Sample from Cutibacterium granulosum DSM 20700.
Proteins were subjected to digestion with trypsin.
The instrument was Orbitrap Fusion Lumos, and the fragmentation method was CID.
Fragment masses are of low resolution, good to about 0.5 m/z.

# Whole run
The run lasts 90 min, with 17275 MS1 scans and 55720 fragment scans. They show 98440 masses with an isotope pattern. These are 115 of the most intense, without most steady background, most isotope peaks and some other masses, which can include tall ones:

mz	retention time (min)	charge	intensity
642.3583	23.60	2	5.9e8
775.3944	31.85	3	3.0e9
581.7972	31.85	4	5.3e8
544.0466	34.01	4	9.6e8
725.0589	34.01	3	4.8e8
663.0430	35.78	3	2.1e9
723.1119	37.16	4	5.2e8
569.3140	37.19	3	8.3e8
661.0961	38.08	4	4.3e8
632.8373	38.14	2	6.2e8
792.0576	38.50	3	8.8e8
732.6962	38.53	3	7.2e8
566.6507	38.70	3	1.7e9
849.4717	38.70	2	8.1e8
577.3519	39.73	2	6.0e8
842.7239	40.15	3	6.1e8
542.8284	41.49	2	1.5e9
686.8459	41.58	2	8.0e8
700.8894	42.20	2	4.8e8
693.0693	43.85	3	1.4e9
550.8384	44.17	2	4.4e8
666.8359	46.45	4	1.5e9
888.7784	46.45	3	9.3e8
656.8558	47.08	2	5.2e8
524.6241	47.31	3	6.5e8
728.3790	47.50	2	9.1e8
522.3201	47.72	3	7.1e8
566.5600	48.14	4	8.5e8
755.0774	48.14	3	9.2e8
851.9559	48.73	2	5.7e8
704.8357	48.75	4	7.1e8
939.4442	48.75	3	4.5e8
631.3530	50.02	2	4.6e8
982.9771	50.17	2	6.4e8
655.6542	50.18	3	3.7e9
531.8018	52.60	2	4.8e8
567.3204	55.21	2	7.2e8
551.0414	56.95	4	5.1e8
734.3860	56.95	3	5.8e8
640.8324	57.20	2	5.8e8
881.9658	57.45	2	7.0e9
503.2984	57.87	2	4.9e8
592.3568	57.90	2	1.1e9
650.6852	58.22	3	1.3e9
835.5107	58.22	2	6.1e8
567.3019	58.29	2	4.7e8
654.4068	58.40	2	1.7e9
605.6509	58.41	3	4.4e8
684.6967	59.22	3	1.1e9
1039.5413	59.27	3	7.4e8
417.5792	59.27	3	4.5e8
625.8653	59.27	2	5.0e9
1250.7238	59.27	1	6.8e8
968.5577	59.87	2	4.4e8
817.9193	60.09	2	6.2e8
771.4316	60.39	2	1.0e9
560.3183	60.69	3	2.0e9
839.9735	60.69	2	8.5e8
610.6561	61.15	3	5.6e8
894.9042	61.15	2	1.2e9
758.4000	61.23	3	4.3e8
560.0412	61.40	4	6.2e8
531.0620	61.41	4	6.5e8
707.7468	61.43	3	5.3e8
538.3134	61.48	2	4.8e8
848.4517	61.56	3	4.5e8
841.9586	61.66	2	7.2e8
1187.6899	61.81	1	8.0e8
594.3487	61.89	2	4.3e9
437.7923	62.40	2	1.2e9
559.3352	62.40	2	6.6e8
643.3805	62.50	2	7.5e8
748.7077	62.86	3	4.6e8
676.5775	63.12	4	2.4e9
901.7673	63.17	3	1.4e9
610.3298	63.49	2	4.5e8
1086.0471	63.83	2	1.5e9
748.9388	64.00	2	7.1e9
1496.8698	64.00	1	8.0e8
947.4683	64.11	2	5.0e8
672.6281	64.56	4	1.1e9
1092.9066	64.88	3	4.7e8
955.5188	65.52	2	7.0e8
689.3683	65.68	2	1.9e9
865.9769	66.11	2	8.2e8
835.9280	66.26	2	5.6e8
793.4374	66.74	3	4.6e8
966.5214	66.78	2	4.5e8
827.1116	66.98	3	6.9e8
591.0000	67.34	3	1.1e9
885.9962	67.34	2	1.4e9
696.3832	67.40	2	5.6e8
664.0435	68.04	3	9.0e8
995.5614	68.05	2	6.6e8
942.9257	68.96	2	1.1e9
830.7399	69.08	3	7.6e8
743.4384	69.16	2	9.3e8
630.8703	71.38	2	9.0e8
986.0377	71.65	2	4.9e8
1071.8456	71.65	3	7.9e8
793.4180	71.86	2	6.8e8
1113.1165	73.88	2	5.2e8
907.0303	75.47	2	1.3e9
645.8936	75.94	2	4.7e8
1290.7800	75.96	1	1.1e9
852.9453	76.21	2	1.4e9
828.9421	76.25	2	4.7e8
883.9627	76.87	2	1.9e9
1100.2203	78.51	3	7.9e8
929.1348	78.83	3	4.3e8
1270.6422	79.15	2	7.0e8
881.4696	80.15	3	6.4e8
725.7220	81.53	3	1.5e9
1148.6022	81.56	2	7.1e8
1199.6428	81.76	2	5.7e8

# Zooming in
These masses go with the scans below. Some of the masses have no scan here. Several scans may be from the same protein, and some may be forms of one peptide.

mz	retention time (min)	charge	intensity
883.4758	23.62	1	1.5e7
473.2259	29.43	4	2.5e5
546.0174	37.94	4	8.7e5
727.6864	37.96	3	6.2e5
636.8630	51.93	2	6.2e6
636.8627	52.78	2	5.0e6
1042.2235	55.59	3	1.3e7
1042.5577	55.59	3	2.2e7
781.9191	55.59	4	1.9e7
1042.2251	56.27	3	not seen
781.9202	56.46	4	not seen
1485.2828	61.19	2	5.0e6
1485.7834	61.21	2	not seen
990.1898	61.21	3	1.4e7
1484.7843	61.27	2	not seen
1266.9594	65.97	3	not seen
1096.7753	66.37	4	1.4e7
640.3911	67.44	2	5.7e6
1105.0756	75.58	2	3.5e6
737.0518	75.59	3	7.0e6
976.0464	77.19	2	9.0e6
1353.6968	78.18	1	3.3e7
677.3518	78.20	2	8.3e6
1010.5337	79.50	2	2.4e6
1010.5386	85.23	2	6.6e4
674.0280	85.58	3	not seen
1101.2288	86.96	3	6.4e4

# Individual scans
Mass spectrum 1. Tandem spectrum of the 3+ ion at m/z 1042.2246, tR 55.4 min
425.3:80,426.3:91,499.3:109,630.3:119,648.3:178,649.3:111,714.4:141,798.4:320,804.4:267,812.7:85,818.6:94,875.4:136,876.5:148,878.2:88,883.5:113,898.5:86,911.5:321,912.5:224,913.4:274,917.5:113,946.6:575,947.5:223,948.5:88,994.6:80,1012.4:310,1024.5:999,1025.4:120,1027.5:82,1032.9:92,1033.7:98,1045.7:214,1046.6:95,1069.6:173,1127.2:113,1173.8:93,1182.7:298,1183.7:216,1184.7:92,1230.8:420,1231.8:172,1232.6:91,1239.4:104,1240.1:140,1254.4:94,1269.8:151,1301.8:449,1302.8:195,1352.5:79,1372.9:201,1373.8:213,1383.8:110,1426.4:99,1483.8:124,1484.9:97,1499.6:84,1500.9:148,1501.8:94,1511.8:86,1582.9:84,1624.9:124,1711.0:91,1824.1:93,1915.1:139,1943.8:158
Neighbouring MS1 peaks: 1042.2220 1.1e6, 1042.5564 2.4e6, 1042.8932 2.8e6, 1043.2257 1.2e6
Match: RAAAEEGIITGISGGGALQAAGQVAARPEFAGK (confidence 0.99)
Identified fragments: 499.3 b5 | 630.3 y6-H2O | 648.3 y6 | 798.4 b8 | 804.4 y7 | 875.4 y8 | 911.5 b9 | 946.6 y9 | 947.5 y9 isotope | 994.6 b10-H2O | 1012.4 b10 | 1045.7 y10 | 1046.6 y10 isotope | 1069.6 b11 | 1173.8 y11 | 1182.7 b12 | 1183.7 b12 isotope | 1230.8 y12 | 1231.8 y12 isotope | 1239.4 b27^2 | 1269.8 b13 | 1301.8 y13 | 1302.8 y13 isotope | 1352.5 b29^2 | 1372.9 y14 | 1373.8 y14 isotope | 1383.8 b15 | 1500.9 y15 | 1501.8 y15 isotope | 1511.8 b17 | 1624.9 b18 | 1824.1 b20

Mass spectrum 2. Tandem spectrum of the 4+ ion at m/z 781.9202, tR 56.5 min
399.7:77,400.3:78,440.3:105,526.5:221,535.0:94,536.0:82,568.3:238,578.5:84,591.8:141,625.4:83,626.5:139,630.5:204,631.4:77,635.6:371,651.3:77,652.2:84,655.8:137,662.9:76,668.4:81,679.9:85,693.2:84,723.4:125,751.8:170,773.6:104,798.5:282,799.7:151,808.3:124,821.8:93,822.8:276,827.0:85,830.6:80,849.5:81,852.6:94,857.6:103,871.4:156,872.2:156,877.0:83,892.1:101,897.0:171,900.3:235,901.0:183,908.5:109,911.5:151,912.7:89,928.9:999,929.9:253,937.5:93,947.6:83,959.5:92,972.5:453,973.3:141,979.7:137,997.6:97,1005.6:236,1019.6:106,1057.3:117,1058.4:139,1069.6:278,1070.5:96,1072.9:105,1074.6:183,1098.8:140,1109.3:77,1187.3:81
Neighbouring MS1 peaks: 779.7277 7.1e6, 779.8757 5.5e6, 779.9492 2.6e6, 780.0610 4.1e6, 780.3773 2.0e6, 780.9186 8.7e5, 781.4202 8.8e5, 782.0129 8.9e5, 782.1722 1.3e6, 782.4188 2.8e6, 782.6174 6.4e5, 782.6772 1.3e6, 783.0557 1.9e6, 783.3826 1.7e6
Same neutral mass as scan 1, at another charge. The peaks in common include scan 1's b8, b9 and b11.
Match: RAAAEEGIITGISGGGALQAAGQVAARPEFAGK (confidence 0.90)
Identified fragments: 399.7 b8^2 | 635.6 b13^2 | 651.3 y13^2 | 798.5 b8 | 799.7 b8 isotope | 871.4 y18^2 | 877.0 b19^2 | 900.3 y19^2 | 911.5 b9 | 928.9 y20^2 | 972.5 y21^2 | 1057.3 y23^2 | 1069.6 b11 | 1070.5 b11 isotope

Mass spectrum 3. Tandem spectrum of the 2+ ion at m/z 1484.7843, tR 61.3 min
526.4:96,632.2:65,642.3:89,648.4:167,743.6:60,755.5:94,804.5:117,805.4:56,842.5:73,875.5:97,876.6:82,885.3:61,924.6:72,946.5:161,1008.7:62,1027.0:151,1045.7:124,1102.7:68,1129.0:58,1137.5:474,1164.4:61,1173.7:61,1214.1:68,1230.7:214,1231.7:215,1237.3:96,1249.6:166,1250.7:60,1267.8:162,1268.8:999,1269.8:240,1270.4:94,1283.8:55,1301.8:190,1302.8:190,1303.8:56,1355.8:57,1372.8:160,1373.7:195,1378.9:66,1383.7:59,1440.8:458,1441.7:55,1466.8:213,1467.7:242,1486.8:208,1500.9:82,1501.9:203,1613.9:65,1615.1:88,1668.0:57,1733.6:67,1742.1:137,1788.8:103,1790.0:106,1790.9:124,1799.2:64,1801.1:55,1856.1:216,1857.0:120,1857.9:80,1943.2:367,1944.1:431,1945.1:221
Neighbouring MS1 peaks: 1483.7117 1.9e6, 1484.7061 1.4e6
Compared with scan 1, this peptide measures about 156.10 Da lighter. Shared peaks include that scan's y8, y9, y10, y11, y12, y13, y14 and y15. Moved by the same mass: that scan's b8 to 642.3 (b7 here), b9 to 755.5 (b8 here).
Match: AAAEEGIITGISGGGALQAAGQVAARPEFAGK (confidence 0.99)
Identified fragments: 642.3 b7 | 648.4 y6 | 755.5 b8 | 804.5 y7 | 805.4 y7 isotope | 875.5 y8 | 946.5 y9 | 1008.7 b11-H2O | 1045.7 y10 | 1164.4 y25^2 | 1173.7 y11 | 1230.7 y12 | 1249.6 y27^2 | 1283.8 y13-H2O | 1301.8 y13 | 1302.8 y13 isotope | 1372.8 y14 | 1500.9 y15 | 1613.9 y16 | 1742.1 y18 | 1799.2 y19 | 1856.1 y20 | 1857.0 y20 isotope | 1943.2 y21 | 1944.1 y21 isotope

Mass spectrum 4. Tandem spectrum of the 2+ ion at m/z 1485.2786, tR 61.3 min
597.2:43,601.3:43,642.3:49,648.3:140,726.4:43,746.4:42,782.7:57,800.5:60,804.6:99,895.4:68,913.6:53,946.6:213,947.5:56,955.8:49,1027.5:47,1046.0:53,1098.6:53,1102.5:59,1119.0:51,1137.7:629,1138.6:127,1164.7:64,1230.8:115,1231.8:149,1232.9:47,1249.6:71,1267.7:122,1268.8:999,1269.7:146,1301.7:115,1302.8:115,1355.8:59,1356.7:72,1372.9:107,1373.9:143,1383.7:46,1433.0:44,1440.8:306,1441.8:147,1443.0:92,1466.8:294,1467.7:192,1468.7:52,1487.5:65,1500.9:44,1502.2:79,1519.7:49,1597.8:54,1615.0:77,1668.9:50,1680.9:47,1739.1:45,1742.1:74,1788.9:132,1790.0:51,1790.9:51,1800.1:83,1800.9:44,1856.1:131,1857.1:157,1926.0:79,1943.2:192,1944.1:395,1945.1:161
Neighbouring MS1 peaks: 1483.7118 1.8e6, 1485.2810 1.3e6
Compared with scan 3, the neutral mass is about 0.99 Da heavier. Recurring here: scan 3's b7, y6, y7, y9 and y25^2.
Match: AAAEEGIITGISGGGALQAAGQ(deam)VAARPEFAGK (confidence 0.80); alternatively AAAEEGIITGISGGGALQ(deam)AAGQVAARPEFAGK (confidence 0.15)
Too few site-determining ions to place the modification firmly.
Identified fragments for the first candidate: 642.3 b7 | 648.3 y6 | 804.6 y7 | 895.4 b10-H2O | 913.6 b10 | 946.6 y9 | 947.5 y9 isotope | 1164.7 y25^2 | 1231.8 y12 | 1232.9 y12 isotope | 1267.7 b15-NH3 | 1302.8 y13 | 1356.7 y14-NH3 | 1373.9 y14 | 1440.8 y31-H2O^2 | 1615.0 y16 | 1739.1 b20 | 1800.1 y19 | 1800.9 y19 isotope | 1857.1 y20 | 1926.0 y21-H2O | 1944.1 y21 | 1945.1 y21 isotope

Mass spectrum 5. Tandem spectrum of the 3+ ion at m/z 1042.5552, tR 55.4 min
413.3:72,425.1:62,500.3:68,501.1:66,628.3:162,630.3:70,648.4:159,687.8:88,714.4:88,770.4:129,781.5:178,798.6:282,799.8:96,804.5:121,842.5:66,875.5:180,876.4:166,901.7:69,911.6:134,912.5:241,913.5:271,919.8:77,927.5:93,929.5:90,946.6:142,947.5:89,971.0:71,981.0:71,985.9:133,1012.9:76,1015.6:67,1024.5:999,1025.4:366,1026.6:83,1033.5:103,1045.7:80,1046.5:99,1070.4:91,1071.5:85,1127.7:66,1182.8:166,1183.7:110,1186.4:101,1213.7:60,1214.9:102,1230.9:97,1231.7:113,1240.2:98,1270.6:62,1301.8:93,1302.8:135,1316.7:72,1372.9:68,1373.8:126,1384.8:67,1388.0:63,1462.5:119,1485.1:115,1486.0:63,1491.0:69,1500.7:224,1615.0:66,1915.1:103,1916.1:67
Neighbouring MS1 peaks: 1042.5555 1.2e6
Match: RAAAEEGIITGISGGGALQAAGQVAARPEFAGK picked at isotope +1 (confidence 0.55); alternatively RAAAEEGIITGISGGGALQAAGQ(deam)VAARPEFAGK (confidence 0.20); alternatively RAAAEEGIITGISGGGALQAAGQVAAR(cit)PEFAGK (confidence 0.10)
Identified fragments for the first candidate: 628.3 b6 | 630.3 y6-H2O | 648.4 y6 | 781.5 b8-NH3 | 798.6 b8 or y16-H2O^2 | 804.5 y7 | 875.5 y8 | 911.6 b9 | 912.5 b20^2 | 929.5 y9-NH3 | 946.6 y9 | 947.5 y9 isotope | 1045.7 y10 | 1182.8 b12 | 1183.7 b12 isotope | 1213.7 y12-NH3 | 1301.8 y13 | 1372.9 y14 | 1485.1 y32^2 | 1500.7 y15

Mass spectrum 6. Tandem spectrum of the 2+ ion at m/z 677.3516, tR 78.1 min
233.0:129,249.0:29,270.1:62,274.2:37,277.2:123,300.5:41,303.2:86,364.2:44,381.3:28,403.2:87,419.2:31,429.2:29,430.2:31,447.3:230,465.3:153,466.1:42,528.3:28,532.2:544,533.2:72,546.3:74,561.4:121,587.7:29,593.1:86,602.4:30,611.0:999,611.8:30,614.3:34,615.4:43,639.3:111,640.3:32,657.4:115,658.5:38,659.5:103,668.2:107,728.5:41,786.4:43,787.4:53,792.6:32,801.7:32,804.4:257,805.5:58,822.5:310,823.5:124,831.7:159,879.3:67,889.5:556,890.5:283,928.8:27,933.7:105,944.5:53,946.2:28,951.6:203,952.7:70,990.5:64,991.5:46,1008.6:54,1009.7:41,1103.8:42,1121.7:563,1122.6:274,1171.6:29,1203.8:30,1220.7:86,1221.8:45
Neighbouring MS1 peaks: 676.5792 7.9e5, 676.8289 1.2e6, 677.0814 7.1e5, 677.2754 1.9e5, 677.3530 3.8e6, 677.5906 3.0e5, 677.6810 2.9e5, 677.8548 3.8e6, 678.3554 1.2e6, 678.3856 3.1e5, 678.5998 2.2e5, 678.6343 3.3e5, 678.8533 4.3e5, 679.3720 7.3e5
Match: YLSTPLFEGLVD (confidence 0.99)
Identified fragments: 233.0 y2 | 277.2 b2 | 364.2 b3 | 403.2 y4 | 447.3 b4-H2O | 465.3 b4 | 532.2 y5 | 533.2 y5 isotope | 657.4 b6-H2O | 658.5 b6-H2O isotope | 668.2 parent-H2O^2 | 804.4 b7-H2O | 805.5 b7-H2O isotope | 822.5 b7 | 823.5 b7 isotope | 889.5 y8 | 890.5 y8 isotope | 951.6 b8 | 952.7 b8 isotope | 1008.6 b9 | 1009.7 b9 isotope | 1121.7 b10 | 1122.6 b10 isotope | 1220.7 b11 | 1221.8 b11 isotope

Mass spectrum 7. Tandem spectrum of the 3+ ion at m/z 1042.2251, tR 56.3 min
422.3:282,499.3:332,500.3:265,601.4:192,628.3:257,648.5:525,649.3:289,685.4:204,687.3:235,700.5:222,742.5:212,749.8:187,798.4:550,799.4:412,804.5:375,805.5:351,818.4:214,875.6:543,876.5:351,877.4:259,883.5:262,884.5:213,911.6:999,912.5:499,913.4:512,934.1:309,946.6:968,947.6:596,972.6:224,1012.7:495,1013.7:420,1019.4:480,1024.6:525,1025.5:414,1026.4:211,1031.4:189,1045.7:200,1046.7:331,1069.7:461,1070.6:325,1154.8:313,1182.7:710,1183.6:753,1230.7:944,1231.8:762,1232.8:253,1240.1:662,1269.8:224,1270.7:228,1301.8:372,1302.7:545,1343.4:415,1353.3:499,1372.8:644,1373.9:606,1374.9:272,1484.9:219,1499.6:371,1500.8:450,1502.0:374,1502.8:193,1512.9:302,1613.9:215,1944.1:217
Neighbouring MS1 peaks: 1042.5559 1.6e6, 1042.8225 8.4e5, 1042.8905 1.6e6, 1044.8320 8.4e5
The same precursor as scan 1. Shared peaks include that scan's y7, y8, y9, y10, y12, y13, y14 and y15.
Match: RAAAEEGIITGISGGGALQAAGQVAARPEFAGK (confidence 0.99)
Identified fragments: 422.3 y4 | 499.3 b5 | 628.3 b6 | 648.5 y6 | 649.3 y6 isotope | 685.4 b7 | 687.3 y14^2 | 798.4 b8 | 804.5 y7 | 875.6 y8 | 876.5 y8 isotope | 883.5 a9 | 911.6 b9 | 946.6 y9 | 947.6 y9 isotope | 1012.7 b10 | 1045.7 y10 | 1069.7 b11 | 1070.6 b11 isotope | 1182.7 b12 | 1230.7 y12 | 1231.8 y12 isotope | 1269.8 b13 | 1301.8 y13 | 1343.4 b29-H2O^2 | 1372.8 y14 | 1373.9 y14 isotope | 1484.9 y32^2 | 1500.8 y15 | 1502.0 y15 isotope | 1613.9 y16

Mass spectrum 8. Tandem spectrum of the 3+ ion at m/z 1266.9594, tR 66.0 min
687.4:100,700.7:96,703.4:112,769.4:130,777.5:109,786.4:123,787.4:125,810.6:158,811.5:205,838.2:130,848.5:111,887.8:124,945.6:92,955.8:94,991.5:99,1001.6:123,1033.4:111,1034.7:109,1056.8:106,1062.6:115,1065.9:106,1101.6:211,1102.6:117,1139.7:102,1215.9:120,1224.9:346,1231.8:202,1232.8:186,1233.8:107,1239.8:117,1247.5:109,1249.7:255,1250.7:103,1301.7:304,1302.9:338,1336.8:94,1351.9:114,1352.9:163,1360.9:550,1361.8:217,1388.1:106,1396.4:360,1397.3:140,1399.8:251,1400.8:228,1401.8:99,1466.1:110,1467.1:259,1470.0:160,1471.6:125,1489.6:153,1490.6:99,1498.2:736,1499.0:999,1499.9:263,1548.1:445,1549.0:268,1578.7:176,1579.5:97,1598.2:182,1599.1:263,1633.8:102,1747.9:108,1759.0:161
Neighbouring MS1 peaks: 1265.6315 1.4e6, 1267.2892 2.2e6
Match: not identified

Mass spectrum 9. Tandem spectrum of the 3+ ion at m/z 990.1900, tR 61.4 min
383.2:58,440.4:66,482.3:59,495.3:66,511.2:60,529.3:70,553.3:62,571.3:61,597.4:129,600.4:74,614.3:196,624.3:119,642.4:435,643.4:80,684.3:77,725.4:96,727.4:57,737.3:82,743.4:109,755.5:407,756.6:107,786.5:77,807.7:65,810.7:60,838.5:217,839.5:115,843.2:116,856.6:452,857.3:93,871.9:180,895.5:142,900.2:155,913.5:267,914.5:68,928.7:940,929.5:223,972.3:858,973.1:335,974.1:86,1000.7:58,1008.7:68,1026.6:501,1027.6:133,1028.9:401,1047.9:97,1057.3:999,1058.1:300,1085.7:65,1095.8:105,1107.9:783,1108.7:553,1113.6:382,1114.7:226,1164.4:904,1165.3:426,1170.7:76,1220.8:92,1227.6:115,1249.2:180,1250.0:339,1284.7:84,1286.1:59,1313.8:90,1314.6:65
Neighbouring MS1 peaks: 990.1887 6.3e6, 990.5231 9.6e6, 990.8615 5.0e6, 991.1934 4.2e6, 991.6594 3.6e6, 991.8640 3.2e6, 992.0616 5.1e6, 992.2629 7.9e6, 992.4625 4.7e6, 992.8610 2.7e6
The same neutral mass as scan 3, at another charge and at about the same time. Recurring here: scan 3's b7, b8, y25^2 and y27^2.
Match: AAAEEGIITGISGGGALQAAGQVAARPEFAGK (confidence 0.90)
Identified fragments: 511.2 b6-H2O | 529.3 b6 | 600.4 y19^3 | 624.3 b7-H2O | 642.4 b7 | 643.4 b7 isotope | 737.3 b8-H2O | 755.5 b8 | 756.6 b8 isotope | 786.5 y7-H2O | 807.7 y16^2 | 838.5 b9-H2O | 839.5 b9-H2O isotope | 843.2 y17^2 | 856.6 b9 | 871.9 y18^2 | 895.5 b10-H2O | 900.2 y19^2 | 913.5 b10 | 914.5 b10 isotope | 928.7 y20^2 | 972.3 y21^2 | 1008.7 b11-H2O | 1026.6 b11 | 1028.9 y22^2 | 1047.9 b24^2 | 1057.3 y23^2 | 1085.7 a12 | 1107.9 y24^2 | 1113.6 b12 | 1114.7 b12 isotope | 1164.4 y25^2 | 1170.7 b13 | 1220.8 y26^2 | 1227.6 b14 | 1249.2 y27^2 | 1284.7 b15 | 1313.8 y28^2

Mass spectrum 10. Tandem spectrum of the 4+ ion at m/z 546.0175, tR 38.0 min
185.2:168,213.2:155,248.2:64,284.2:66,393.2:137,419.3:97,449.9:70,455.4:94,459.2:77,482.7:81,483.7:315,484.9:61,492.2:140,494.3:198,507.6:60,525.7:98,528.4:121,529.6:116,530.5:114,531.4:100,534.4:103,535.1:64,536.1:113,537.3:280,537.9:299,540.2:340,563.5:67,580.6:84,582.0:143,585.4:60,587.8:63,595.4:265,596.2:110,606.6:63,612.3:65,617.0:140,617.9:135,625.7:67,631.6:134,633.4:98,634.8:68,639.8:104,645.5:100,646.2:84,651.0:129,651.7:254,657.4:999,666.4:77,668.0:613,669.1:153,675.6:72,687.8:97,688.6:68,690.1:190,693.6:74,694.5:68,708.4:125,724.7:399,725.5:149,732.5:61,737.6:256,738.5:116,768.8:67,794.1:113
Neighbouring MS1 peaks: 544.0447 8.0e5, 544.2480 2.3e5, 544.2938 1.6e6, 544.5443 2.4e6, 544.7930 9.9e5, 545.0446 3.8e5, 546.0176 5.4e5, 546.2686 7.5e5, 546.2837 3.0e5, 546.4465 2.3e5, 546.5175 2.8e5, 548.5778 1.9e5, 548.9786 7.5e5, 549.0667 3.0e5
Match: IVDDIC(cam)HPTHDAVLTTMSR (confidence 0.85)
Identified fragments: 185.2 a2 | 213.2 b2 | 393.2 y3 | 494.3 y4 | 595.4 y5 | 596.2 y5 isotope | 657.4 y17^3 | 687.8 b12^2 | 708.4 y6 | 737.6 b13^2 | 794.1 b14^2

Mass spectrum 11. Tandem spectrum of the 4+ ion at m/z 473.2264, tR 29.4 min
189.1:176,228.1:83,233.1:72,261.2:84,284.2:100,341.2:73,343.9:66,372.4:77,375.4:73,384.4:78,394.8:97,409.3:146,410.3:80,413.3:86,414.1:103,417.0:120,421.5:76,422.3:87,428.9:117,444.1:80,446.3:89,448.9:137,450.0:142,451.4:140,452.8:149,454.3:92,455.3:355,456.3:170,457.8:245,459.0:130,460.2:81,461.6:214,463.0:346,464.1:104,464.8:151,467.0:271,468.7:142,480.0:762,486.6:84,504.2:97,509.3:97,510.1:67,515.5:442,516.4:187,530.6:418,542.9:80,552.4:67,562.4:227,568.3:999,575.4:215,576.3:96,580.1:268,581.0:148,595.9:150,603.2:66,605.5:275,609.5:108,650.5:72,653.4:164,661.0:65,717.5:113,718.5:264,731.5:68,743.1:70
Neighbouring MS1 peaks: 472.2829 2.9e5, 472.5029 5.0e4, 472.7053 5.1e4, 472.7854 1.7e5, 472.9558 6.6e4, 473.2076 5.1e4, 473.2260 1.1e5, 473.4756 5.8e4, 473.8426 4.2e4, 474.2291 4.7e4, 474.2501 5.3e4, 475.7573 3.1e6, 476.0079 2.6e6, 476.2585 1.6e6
Match: STLMHC(cam)MAGLDRPTSGR (confidence 0.95)
Identified fragments: 189.1 b2 | 284.2 b3-H2O | 451.4 y8^2 | 467.0 b8^2 | 480.0 y9^2 | 515.5 y10^2 | 530.6 y14^3 | 568.3 y15^3 | 609.5 b11^2 | 661.0 y12^2

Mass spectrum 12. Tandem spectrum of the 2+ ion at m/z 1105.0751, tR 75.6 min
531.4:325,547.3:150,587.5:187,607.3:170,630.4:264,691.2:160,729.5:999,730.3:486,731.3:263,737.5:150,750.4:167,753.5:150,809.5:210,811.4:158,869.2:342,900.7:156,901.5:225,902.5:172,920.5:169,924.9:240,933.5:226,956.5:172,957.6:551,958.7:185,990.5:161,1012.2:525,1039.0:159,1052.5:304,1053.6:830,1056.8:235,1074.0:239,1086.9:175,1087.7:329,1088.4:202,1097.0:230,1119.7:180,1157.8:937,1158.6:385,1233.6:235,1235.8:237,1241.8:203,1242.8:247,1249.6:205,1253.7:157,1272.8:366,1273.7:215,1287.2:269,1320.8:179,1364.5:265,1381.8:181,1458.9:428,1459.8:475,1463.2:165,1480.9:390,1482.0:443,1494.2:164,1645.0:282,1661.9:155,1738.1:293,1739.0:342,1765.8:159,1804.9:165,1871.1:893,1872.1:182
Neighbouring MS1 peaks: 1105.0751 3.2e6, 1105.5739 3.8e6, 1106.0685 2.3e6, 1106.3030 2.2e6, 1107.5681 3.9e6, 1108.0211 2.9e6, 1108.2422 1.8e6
Match: KPNPQWWDTVIDVVGLADR (confidence 0.99)
Identified fragments: 531.4 y5 | 630.4 y6 | 729.5 y7 | 730.3 y7 isotope | 920.5 b7-NH3 | 957.6 y9 | 958.7 y9 isotope | 1052.5 b8 | 1056.8 y10 | 1157.8 y11 | 1272.8 y12 | 1273.7 y12 isotope | 1458.9 y13 | 1459.8 y13 isotope | 1480.9 b12 | 1482.0 b12 isotope | 1645.0 y14 | 1661.9 b14-NH3

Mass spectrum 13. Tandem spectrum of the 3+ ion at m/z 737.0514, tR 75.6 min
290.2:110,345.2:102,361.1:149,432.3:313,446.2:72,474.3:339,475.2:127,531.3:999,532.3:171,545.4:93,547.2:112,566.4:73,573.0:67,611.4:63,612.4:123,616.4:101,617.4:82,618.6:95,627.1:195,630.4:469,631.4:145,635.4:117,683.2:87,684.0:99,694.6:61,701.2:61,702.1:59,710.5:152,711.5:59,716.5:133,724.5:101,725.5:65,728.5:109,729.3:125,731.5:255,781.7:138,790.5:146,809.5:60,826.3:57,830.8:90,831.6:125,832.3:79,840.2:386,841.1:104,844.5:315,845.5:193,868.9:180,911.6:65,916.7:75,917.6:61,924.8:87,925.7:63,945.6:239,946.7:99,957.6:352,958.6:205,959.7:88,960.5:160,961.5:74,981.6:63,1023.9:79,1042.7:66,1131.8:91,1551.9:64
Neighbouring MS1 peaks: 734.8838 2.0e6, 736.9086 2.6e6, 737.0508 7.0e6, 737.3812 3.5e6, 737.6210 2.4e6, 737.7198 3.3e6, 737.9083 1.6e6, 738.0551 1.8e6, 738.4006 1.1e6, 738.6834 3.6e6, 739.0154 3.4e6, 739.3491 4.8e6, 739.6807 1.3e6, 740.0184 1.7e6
Same neutral mass as scan 12, in a different charge state and at about the same time. Recurring here: scan 12's y5, y6, y7 and y9.
Match: KPNPQWWDTVIDVVGLADR (confidence 0.90)
Identified fragments: 290.2 y2 | 361.1 y3 | 474.3 y4 | 475.2 y4 isotope | 531.3 y5 | 532.3 y5 isotope | 547.2 b5-H2O | 612.4 y6-H2O | 627.1 b10^2 | 630.4 y6 | 631.4 y6 isotope | 683.2 b11^2 | 729.3 y7 | 781.7 b13-H2O^2 | 790.5 b13^2 | 840.2 b14^2 | 844.5 y8 | 845.5 y8 isotope | 868.9 b15^2 | 957.6 y9 | 958.6 y9 isotope | 960.5 b17^2

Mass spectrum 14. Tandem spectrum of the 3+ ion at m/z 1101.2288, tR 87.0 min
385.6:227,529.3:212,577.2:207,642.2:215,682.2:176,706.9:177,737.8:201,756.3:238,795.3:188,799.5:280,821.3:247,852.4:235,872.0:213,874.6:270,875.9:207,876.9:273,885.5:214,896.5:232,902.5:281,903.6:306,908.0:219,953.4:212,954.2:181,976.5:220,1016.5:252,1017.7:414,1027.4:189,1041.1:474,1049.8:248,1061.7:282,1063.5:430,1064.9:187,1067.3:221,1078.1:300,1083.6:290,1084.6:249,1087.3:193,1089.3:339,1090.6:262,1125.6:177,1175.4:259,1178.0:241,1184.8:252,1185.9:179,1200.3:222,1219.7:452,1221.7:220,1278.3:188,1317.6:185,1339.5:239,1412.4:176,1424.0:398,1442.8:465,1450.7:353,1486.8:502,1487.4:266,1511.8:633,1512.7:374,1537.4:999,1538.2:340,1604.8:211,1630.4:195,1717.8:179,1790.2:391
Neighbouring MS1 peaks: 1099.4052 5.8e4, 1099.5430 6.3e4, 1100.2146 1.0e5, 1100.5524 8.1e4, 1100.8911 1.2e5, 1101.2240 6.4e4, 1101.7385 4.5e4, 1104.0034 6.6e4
Match: no peptide assigned

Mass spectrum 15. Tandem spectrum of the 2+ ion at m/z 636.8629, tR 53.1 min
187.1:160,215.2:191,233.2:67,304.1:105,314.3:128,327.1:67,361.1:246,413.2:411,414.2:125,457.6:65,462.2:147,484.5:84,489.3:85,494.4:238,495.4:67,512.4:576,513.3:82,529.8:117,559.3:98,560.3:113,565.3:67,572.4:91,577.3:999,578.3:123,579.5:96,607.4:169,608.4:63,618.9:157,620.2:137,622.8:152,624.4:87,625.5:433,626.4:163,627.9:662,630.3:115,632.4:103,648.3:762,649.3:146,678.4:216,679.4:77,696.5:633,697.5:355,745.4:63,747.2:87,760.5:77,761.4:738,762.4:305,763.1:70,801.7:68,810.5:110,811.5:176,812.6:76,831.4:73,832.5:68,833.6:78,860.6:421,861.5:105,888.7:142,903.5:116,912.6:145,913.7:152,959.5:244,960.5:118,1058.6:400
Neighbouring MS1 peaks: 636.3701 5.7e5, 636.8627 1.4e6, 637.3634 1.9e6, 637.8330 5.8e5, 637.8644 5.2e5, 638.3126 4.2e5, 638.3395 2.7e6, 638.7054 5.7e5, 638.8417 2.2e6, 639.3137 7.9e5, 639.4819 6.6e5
Match: TIVVVIADTGER (confidence 0.99)
Identified fragments: 187.1 a2 | 215.2 b2 | 304.1 y2 | 314.3 b3 | 361.1 y3 | 413.2 b4 | 414.2 b4 isotope | 462.2 y4 | 484.5 a5 | 494.4 b5-H2O | 512.4 b5 | 513.3 b5 isotope | 529.8 y10^2 | 559.3 y5-H2O | 560.3 y5-NH3 | 577.3 y5 | 578.3 y5 isotope | 607.4 b6-H2O | 625.5 b6 | 626.4 b6 isotope | 627.9 parent-H2O^2 | 630.3 y6-H2O | 648.3 y6 | 649.3 y6 isotope | 678.4 b7-H2O | 679.4 b7-H2O isotope | 696.5 b7 | 697.5 b7 isotope | 761.4 y7 | 762.4 y7 isotope | 811.5 b8 | 812.6 b8 isotope | 860.6 y8 | 861.5 y8 isotope | 912.6 b9 | 959.5 y9 | 960.5 y9 isotope | 1058.6 y10

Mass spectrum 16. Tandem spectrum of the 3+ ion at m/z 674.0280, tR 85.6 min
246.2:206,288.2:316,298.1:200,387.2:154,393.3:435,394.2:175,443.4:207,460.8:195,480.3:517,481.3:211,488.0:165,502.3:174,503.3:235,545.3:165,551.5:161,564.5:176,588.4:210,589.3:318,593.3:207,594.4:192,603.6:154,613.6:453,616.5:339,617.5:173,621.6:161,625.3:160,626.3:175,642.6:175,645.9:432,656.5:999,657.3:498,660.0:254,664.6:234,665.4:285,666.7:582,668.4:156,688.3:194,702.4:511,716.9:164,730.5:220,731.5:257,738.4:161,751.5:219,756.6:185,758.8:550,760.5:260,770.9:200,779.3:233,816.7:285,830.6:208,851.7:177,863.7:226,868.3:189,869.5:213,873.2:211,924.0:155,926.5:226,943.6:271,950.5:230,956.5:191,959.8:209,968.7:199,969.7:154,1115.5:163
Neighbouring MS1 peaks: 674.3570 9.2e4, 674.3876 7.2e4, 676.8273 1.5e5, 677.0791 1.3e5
Match: SVVDEILLVSGEDAISFAR (confidence 0.99)
Identified fragments: 246.2 y2 | 393.3 y3 | 480.3 y4 | 481.3 y4 isotope | 593.3 y5 | 621.6 b12^2 | 625.3 b6-H2O | 664.6 y6 | 668.4 parent-H2O^3 | 738.4 b7-H2O | 756.6 b7 | 770.9 b15^2 | 779.3 y7 | 868.3 y16^2 | 869.5 b8 | 968.7 b9 | 969.7 b9 isotope

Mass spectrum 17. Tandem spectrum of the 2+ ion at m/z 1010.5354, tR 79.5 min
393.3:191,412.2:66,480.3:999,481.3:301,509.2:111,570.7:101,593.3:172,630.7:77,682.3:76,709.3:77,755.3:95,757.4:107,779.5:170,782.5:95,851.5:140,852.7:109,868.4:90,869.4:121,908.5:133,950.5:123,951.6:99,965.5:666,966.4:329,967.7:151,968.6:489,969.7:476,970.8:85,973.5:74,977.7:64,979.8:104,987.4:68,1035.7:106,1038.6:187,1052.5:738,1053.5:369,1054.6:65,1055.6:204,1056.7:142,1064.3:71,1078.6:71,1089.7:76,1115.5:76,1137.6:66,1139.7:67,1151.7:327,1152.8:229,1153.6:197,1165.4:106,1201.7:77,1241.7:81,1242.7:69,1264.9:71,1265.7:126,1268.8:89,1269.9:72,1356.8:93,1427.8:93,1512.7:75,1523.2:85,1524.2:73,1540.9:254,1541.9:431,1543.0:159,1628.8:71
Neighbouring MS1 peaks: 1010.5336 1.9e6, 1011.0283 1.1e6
Same neutral mass as scan 16, at another charge, but 6 min earlier. Recurring here: scan 16's b9, y3, y4, y5 and y7.
Match: SVVDEILLVSGEDAISFAR (confidence 0.99)
Identified fragments: 393.3 y3 | 480.3 y4 | 481.3 y4 isotope | 593.3 y5 | 779.5 y7 | 851.5 b8-H2O | 908.5 y8 | 950.5 b9-H2O | 965.5 y9 | 966.4 y9 isotope | 968.6 b9 | 1052.5 y10 | 1053.5 y10 isotope | 1055.6 b10 | 1056.7 b10 isotope | 1151.7 y11 | 1152.8 y11 isotope | 1241.7 b12 | 1242.7 b12 isotope | 1356.8 b13 | 1427.8 b14 | 1540.9 b15

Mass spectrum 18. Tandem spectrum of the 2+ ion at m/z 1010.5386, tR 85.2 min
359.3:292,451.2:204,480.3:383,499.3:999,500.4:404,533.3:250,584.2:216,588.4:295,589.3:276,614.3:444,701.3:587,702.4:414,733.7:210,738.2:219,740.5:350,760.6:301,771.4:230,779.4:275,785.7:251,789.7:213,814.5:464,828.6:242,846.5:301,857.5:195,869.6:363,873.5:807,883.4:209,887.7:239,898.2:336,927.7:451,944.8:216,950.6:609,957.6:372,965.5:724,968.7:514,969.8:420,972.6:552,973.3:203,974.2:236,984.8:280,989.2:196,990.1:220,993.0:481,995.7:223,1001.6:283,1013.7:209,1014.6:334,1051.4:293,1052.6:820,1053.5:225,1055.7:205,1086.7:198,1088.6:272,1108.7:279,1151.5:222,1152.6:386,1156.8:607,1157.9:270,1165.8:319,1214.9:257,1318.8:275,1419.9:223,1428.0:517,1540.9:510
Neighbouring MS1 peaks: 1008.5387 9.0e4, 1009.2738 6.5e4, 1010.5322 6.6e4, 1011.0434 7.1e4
The same neutral mass as scan 16, at another charge and at about the same time. Recurring here: that scan's b8, b9, y4 and y7.
Match: SVVDEILLVSGEDAISFAR (confidence 0.90)
Identified fragments: 480.3 y4 | 779.4 y7 | 869.6 b8 | 950.6 b9-H2O | 965.5 y9 | 968.7 b9 | 1001.6 parent-H2O^2 | 1052.6 y10 | 1053.5 y10 isotope | 1055.7 b10 | 1151.5 y11 | 1540.9 b15

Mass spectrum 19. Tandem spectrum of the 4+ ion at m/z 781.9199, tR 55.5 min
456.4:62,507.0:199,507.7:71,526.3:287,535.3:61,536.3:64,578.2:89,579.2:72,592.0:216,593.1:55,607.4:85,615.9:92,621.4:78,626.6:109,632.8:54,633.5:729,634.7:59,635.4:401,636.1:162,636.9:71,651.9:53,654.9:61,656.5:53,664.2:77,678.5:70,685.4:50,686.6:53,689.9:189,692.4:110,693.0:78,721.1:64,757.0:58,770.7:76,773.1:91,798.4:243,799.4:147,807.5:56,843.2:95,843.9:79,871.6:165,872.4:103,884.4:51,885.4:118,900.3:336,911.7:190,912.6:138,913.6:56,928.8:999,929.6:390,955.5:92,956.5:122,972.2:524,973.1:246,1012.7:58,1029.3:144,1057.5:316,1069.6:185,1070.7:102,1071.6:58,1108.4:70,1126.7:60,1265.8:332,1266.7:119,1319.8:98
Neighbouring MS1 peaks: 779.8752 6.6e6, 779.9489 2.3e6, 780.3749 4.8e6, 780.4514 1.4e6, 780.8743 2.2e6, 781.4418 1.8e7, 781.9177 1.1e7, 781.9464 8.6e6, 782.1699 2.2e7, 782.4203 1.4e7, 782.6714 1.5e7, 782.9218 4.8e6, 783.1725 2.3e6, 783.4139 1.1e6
Same precursor as scan 2. The peaks in common include that scan's b9, b11, b13^2, y18^2, y19^2, y20^2, y21^2 and y23^2.
Match: RAAAEEGIITGISGGGALQAAGQVAARPEFAGK (confidence 0.90)
Identified fragments: 456.4 b9^2 | 507.0 b10^2 | 535.3 b11^2 | 592.0 b12^2 | 615.9 y12^2 | 635.4 b13^2 | 685.4 b7 | 692.4 b15^2 | 721.1 b16^2 | 798.4 b8 | 799.4 b8 isotope | 807.5 y16^2 | 843.2 y17^2 | 871.6 y18^2 | 900.3 y19^2 | 911.7 b9 | 928.8 y20^2 | 972.2 y21^2 | 1012.7 b10 | 1057.5 y23^2 | 1069.6 b11 | 1070.7 b11 isotope

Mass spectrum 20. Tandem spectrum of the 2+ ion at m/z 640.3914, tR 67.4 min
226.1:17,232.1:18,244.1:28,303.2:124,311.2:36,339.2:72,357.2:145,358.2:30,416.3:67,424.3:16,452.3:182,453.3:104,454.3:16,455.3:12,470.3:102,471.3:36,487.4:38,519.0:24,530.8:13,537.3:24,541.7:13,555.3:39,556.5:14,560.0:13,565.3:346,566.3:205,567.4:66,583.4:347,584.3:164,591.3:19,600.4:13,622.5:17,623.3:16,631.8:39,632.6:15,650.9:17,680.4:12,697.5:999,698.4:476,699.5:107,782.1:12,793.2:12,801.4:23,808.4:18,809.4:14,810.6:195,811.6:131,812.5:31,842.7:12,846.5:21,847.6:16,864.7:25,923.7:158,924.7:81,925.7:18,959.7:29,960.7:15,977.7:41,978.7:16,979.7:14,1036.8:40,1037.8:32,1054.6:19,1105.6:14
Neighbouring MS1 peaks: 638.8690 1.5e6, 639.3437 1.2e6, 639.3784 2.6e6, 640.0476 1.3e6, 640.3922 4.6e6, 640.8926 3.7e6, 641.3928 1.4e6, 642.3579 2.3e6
Match: ENILLPLAIAGR (confidence 0.99)
Identified fragments: 244.1 b2 | 303.2 y3 | 339.2 b3-H2O | 357.2 b3 | 358.2 b3 isotope | 416.3 y4 | 452.3 b4-H2O | 470.3 b4 | 471.3 b4 isotope | 487.4 y5 | 519.0 y10^2 | 555.3 a5 | 565.3 b5-H2O | 583.4 b5 | 584.3 b5 isotope | 697.5 y7 | 698.4 y7 isotope | 810.6 y8 | 811.6 y8 isotope | 846.5 b8-H2O | 864.7 b8 | 923.7 y9 | 924.7 y9 isotope | 959.7 b9-H2O | 977.7 b9 | 978.7 b9 isotope | 1036.8 y10 | 1037.8 y10 isotope

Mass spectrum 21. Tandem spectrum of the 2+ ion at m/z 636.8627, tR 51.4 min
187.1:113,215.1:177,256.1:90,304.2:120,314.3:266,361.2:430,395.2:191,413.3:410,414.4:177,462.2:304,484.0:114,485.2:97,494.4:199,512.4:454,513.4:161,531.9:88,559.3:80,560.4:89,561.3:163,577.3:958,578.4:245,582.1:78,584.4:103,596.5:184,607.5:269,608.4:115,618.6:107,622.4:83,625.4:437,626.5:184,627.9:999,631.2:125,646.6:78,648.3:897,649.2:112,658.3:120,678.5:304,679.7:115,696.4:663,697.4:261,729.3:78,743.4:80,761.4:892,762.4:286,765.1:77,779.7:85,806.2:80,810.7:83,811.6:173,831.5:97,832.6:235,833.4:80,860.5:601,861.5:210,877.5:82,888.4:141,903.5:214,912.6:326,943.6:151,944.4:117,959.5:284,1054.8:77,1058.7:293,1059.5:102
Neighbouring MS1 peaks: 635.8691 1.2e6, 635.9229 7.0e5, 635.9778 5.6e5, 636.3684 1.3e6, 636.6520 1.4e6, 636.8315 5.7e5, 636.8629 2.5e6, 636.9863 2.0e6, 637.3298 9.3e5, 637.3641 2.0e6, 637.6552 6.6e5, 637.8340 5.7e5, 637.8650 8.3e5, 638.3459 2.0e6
The same precursor as scan 15, but 2 min earlier. Shared peaks include that scan's y3, y4, y5, y6, y7, y8, y9 and y10.
Match: TIVVVIADTGER (confidence 0.99)
Identified fragments: 187.1 a2 | 215.1 b2 | 304.2 y2 | 314.3 b3 | 361.2 y3 | 413.3 b4 | 462.2 y4 | 494.4 b5-H2O | 512.4 b5 | 513.4 b5 isotope | 559.3 y5-H2O | 577.3 y5 | 578.4 y5 isotope | 625.4 b6 | 626.5 b6 isotope | 627.9 parent-H2O^2 | 648.3 y6 | 649.2 y6 isotope | 678.5 b7-H2O | 696.4 b7 | 697.4 b7 isotope | 743.4 y7-H2O | 761.4 y7 | 762.4 y7 isotope | 811.6 b8 | 860.5 y8 | 861.5 y8 isotope | 912.6 b9 | 959.5 y9 | 1058.7 y10 | 1059.5 y10 isotope

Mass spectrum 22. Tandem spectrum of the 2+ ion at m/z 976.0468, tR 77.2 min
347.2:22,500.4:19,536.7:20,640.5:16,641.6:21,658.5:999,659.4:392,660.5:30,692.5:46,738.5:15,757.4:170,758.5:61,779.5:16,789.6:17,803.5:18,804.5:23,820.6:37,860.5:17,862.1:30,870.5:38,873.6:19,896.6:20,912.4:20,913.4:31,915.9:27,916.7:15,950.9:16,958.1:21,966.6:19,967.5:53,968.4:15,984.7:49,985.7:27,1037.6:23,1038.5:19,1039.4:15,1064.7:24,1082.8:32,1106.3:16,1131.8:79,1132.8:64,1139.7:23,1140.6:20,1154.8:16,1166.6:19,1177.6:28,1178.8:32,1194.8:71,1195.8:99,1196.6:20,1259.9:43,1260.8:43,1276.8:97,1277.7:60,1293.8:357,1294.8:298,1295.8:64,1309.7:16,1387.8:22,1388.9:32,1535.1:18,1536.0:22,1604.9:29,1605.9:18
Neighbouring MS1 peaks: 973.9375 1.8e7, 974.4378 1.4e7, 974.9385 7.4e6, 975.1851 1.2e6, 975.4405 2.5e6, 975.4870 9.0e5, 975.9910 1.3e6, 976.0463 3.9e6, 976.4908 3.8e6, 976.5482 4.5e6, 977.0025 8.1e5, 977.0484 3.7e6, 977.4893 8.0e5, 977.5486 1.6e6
Match: VGFIFQQFNLVPTLTAR (confidence 0.99)
Identified fragments: 347.2 y3 | 641.6 y6-NH3 | 658.5 y6 | 659.4 y6 isotope | 692.5 b6 | 757.4 y7 | 758.5 y7 isotope | 820.6 b7 | 870.5 y8 | 984.7 y9 | 985.7 y9 isotope | 1064.7 b9-NH3 | 1131.8 y10 | 1132.8 y10 isotope | 1177.6 b10-NH3 | 1194.8 b10 | 1259.9 y11 | 1276.8 b11-NH3 | 1277.7 b11-NH3 isotope | 1293.8 b11 | 1294.8 b11 isotope | 1387.8 y12 | 1604.9 b14 | 1605.9 b14 isotope

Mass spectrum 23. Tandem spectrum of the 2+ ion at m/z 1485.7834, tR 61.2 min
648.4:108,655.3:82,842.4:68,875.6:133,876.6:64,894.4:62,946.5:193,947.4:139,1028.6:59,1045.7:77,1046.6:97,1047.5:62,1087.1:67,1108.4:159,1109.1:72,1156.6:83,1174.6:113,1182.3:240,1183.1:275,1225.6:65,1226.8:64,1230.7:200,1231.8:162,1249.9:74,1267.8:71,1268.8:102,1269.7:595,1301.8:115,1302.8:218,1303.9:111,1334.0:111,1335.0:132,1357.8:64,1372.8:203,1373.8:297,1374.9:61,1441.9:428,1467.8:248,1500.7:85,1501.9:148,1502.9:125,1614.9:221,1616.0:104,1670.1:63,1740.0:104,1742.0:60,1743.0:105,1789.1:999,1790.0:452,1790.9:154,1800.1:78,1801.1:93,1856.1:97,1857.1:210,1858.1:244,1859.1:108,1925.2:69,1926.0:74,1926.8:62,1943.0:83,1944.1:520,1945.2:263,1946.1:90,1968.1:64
Match: AAAEEGIITGISGGGALQ(deam)AAGQVAARPEFAGK picked at isotope +1 (confidence 0.55); alternatively AAAEEGIITGISGGGALQAAGQ(deam)VAARPEFAGK picked at isotope +1 (confidence 0.35)
Identified fragments for the first candidate: 648.4 y6 | 875.6 y8 | 876.6 y8 isotope | 946.5 y9 | 947.4 y9 isotope | 1028.6 y10-NH3 | 1045.7 y10 | 1108.4 y24^2 | 1156.6 y11-NH3 | 1230.7 y12 | 1231.8 y12 isotope | 1249.9 y27^2 | 1267.8 b15-NH3 | 1301.8 y13 | 1372.8 y14 | 1501.9 y15 | 1502.9 y15 isotope | 1614.9 y16 | 1616.0 y16 isotope | 1740.0 b20 | 1743.0 y18 | 1800.1 y19 | 1801.1 y19 isotope | 1857.1 y20 | 1858.1 y20 isotope | 1925.2 b22 | 1944.1 y21 | 1945.2 y21 isotope

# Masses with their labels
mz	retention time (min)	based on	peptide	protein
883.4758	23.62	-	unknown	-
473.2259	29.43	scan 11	STLMHC(cam)MAGLDRPTSGR	ABC transporter (A0A9X5LU38)
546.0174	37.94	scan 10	IVDDIC(cam)HPTHDAVLTTMSR	ABC transporter (A0A9X5LU38)
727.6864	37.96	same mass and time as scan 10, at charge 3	IVDDIC(cam)HPTHDAVLTTMSR	ABC transporter (A0A9X5LU38)
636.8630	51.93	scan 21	TIVVVIADTGER	Cysteine synthase (U1FCR7)
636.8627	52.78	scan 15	TIVVVIADTGER	Cysteine synthase (U1FCR7)
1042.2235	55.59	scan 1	RAAAEEGIITGISGGGALQAAGQVAARPEFAGK	Cysteine synthase (U1FCR7)
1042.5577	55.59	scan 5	RAAAEEGIITGISGGGALQAAGQVAARPEFAGK picked at isotope +1 (modification uncertain)	Cysteine synthase (U1FCR7)
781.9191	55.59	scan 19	RAAAEEGIITGISGGGALQAAGQVAARPEFAGK	Cysteine synthase (U1FCR7)
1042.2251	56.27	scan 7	RAAAEEGIITGISGGGALQAAGQVAARPEFAGK	Cysteine synthase (U1FCR7)
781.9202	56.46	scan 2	RAAAEEGIITGISGGGALQAAGQVAARPEFAGK	Cysteine synthase (U1FCR7)
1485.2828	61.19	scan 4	AAAEEGIITGISGGGALQAAGQ(deam)VAARPEFAGK (site uncertain)	Cysteine synthase (U1FCR7)
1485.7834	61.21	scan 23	AAAEEGIITGISGGGALQ(deam)AAGQVAARPEFAGK picked at isotope +1 (uncertain)	Cysteine synthase (U1FCR7)
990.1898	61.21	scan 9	AAAEEGIITGISGGGALQAAGQVAARPEFAGK	Cysteine synthase (U1FCR7)
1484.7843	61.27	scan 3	AAAEEGIITGISGGGALQAAGQVAARPEFAGK	Cysteine synthase (U1FCR7)
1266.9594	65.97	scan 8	unknown	-
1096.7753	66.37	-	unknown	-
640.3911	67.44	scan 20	ENILLPLAIAGR	ABC transporter (A0A9X5LU38)
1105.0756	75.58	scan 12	KPNPQWWDTVIDVVGLADR	ABC transporter (A0A9X5LU38)
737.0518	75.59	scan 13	KPNPQWWDTVIDVVGLADR	ABC transporter (A0A9X5LU38)
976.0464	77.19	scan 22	VGFIFQQFNLVPTLTAR	ABC transporter (A0A9X5LU38)
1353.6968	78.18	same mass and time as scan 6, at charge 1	YLSTPLFEGLVD	Cysteine synthase (U1FCR7)
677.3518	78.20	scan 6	YLSTPLFEGLVD	Cysteine synthase (U1FCR7)
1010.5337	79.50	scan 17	SVVDEILLVSGEDAISFAR	Cysteine synthase (U1FCR7)
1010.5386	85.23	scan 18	SVVDEILLVSGEDAISFAR	Cysteine synthase (U1FCR7)
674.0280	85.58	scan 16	SVVDEILLVSGEDAISFAR	Cysteine synthase (U1FCR7)
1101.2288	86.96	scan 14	unknown	-

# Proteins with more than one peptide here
- Scans 1, 2, 3, 4, 5, 6, 7, 9, 15, 16, 17, 18, 19, 21 and 23: 5 peptides of Cysteine synthase (H641_03205, U1FCR7). These scans cover residues 236-311 of its 311 residues.
- Scans 10, 11, 12, 13, 20 and 22: 5 peptides of ABC transporter (L860_05555, A0A9X5LU38). These scans cover residues 49-65, 89-136 and 221-239 of its 278 residues.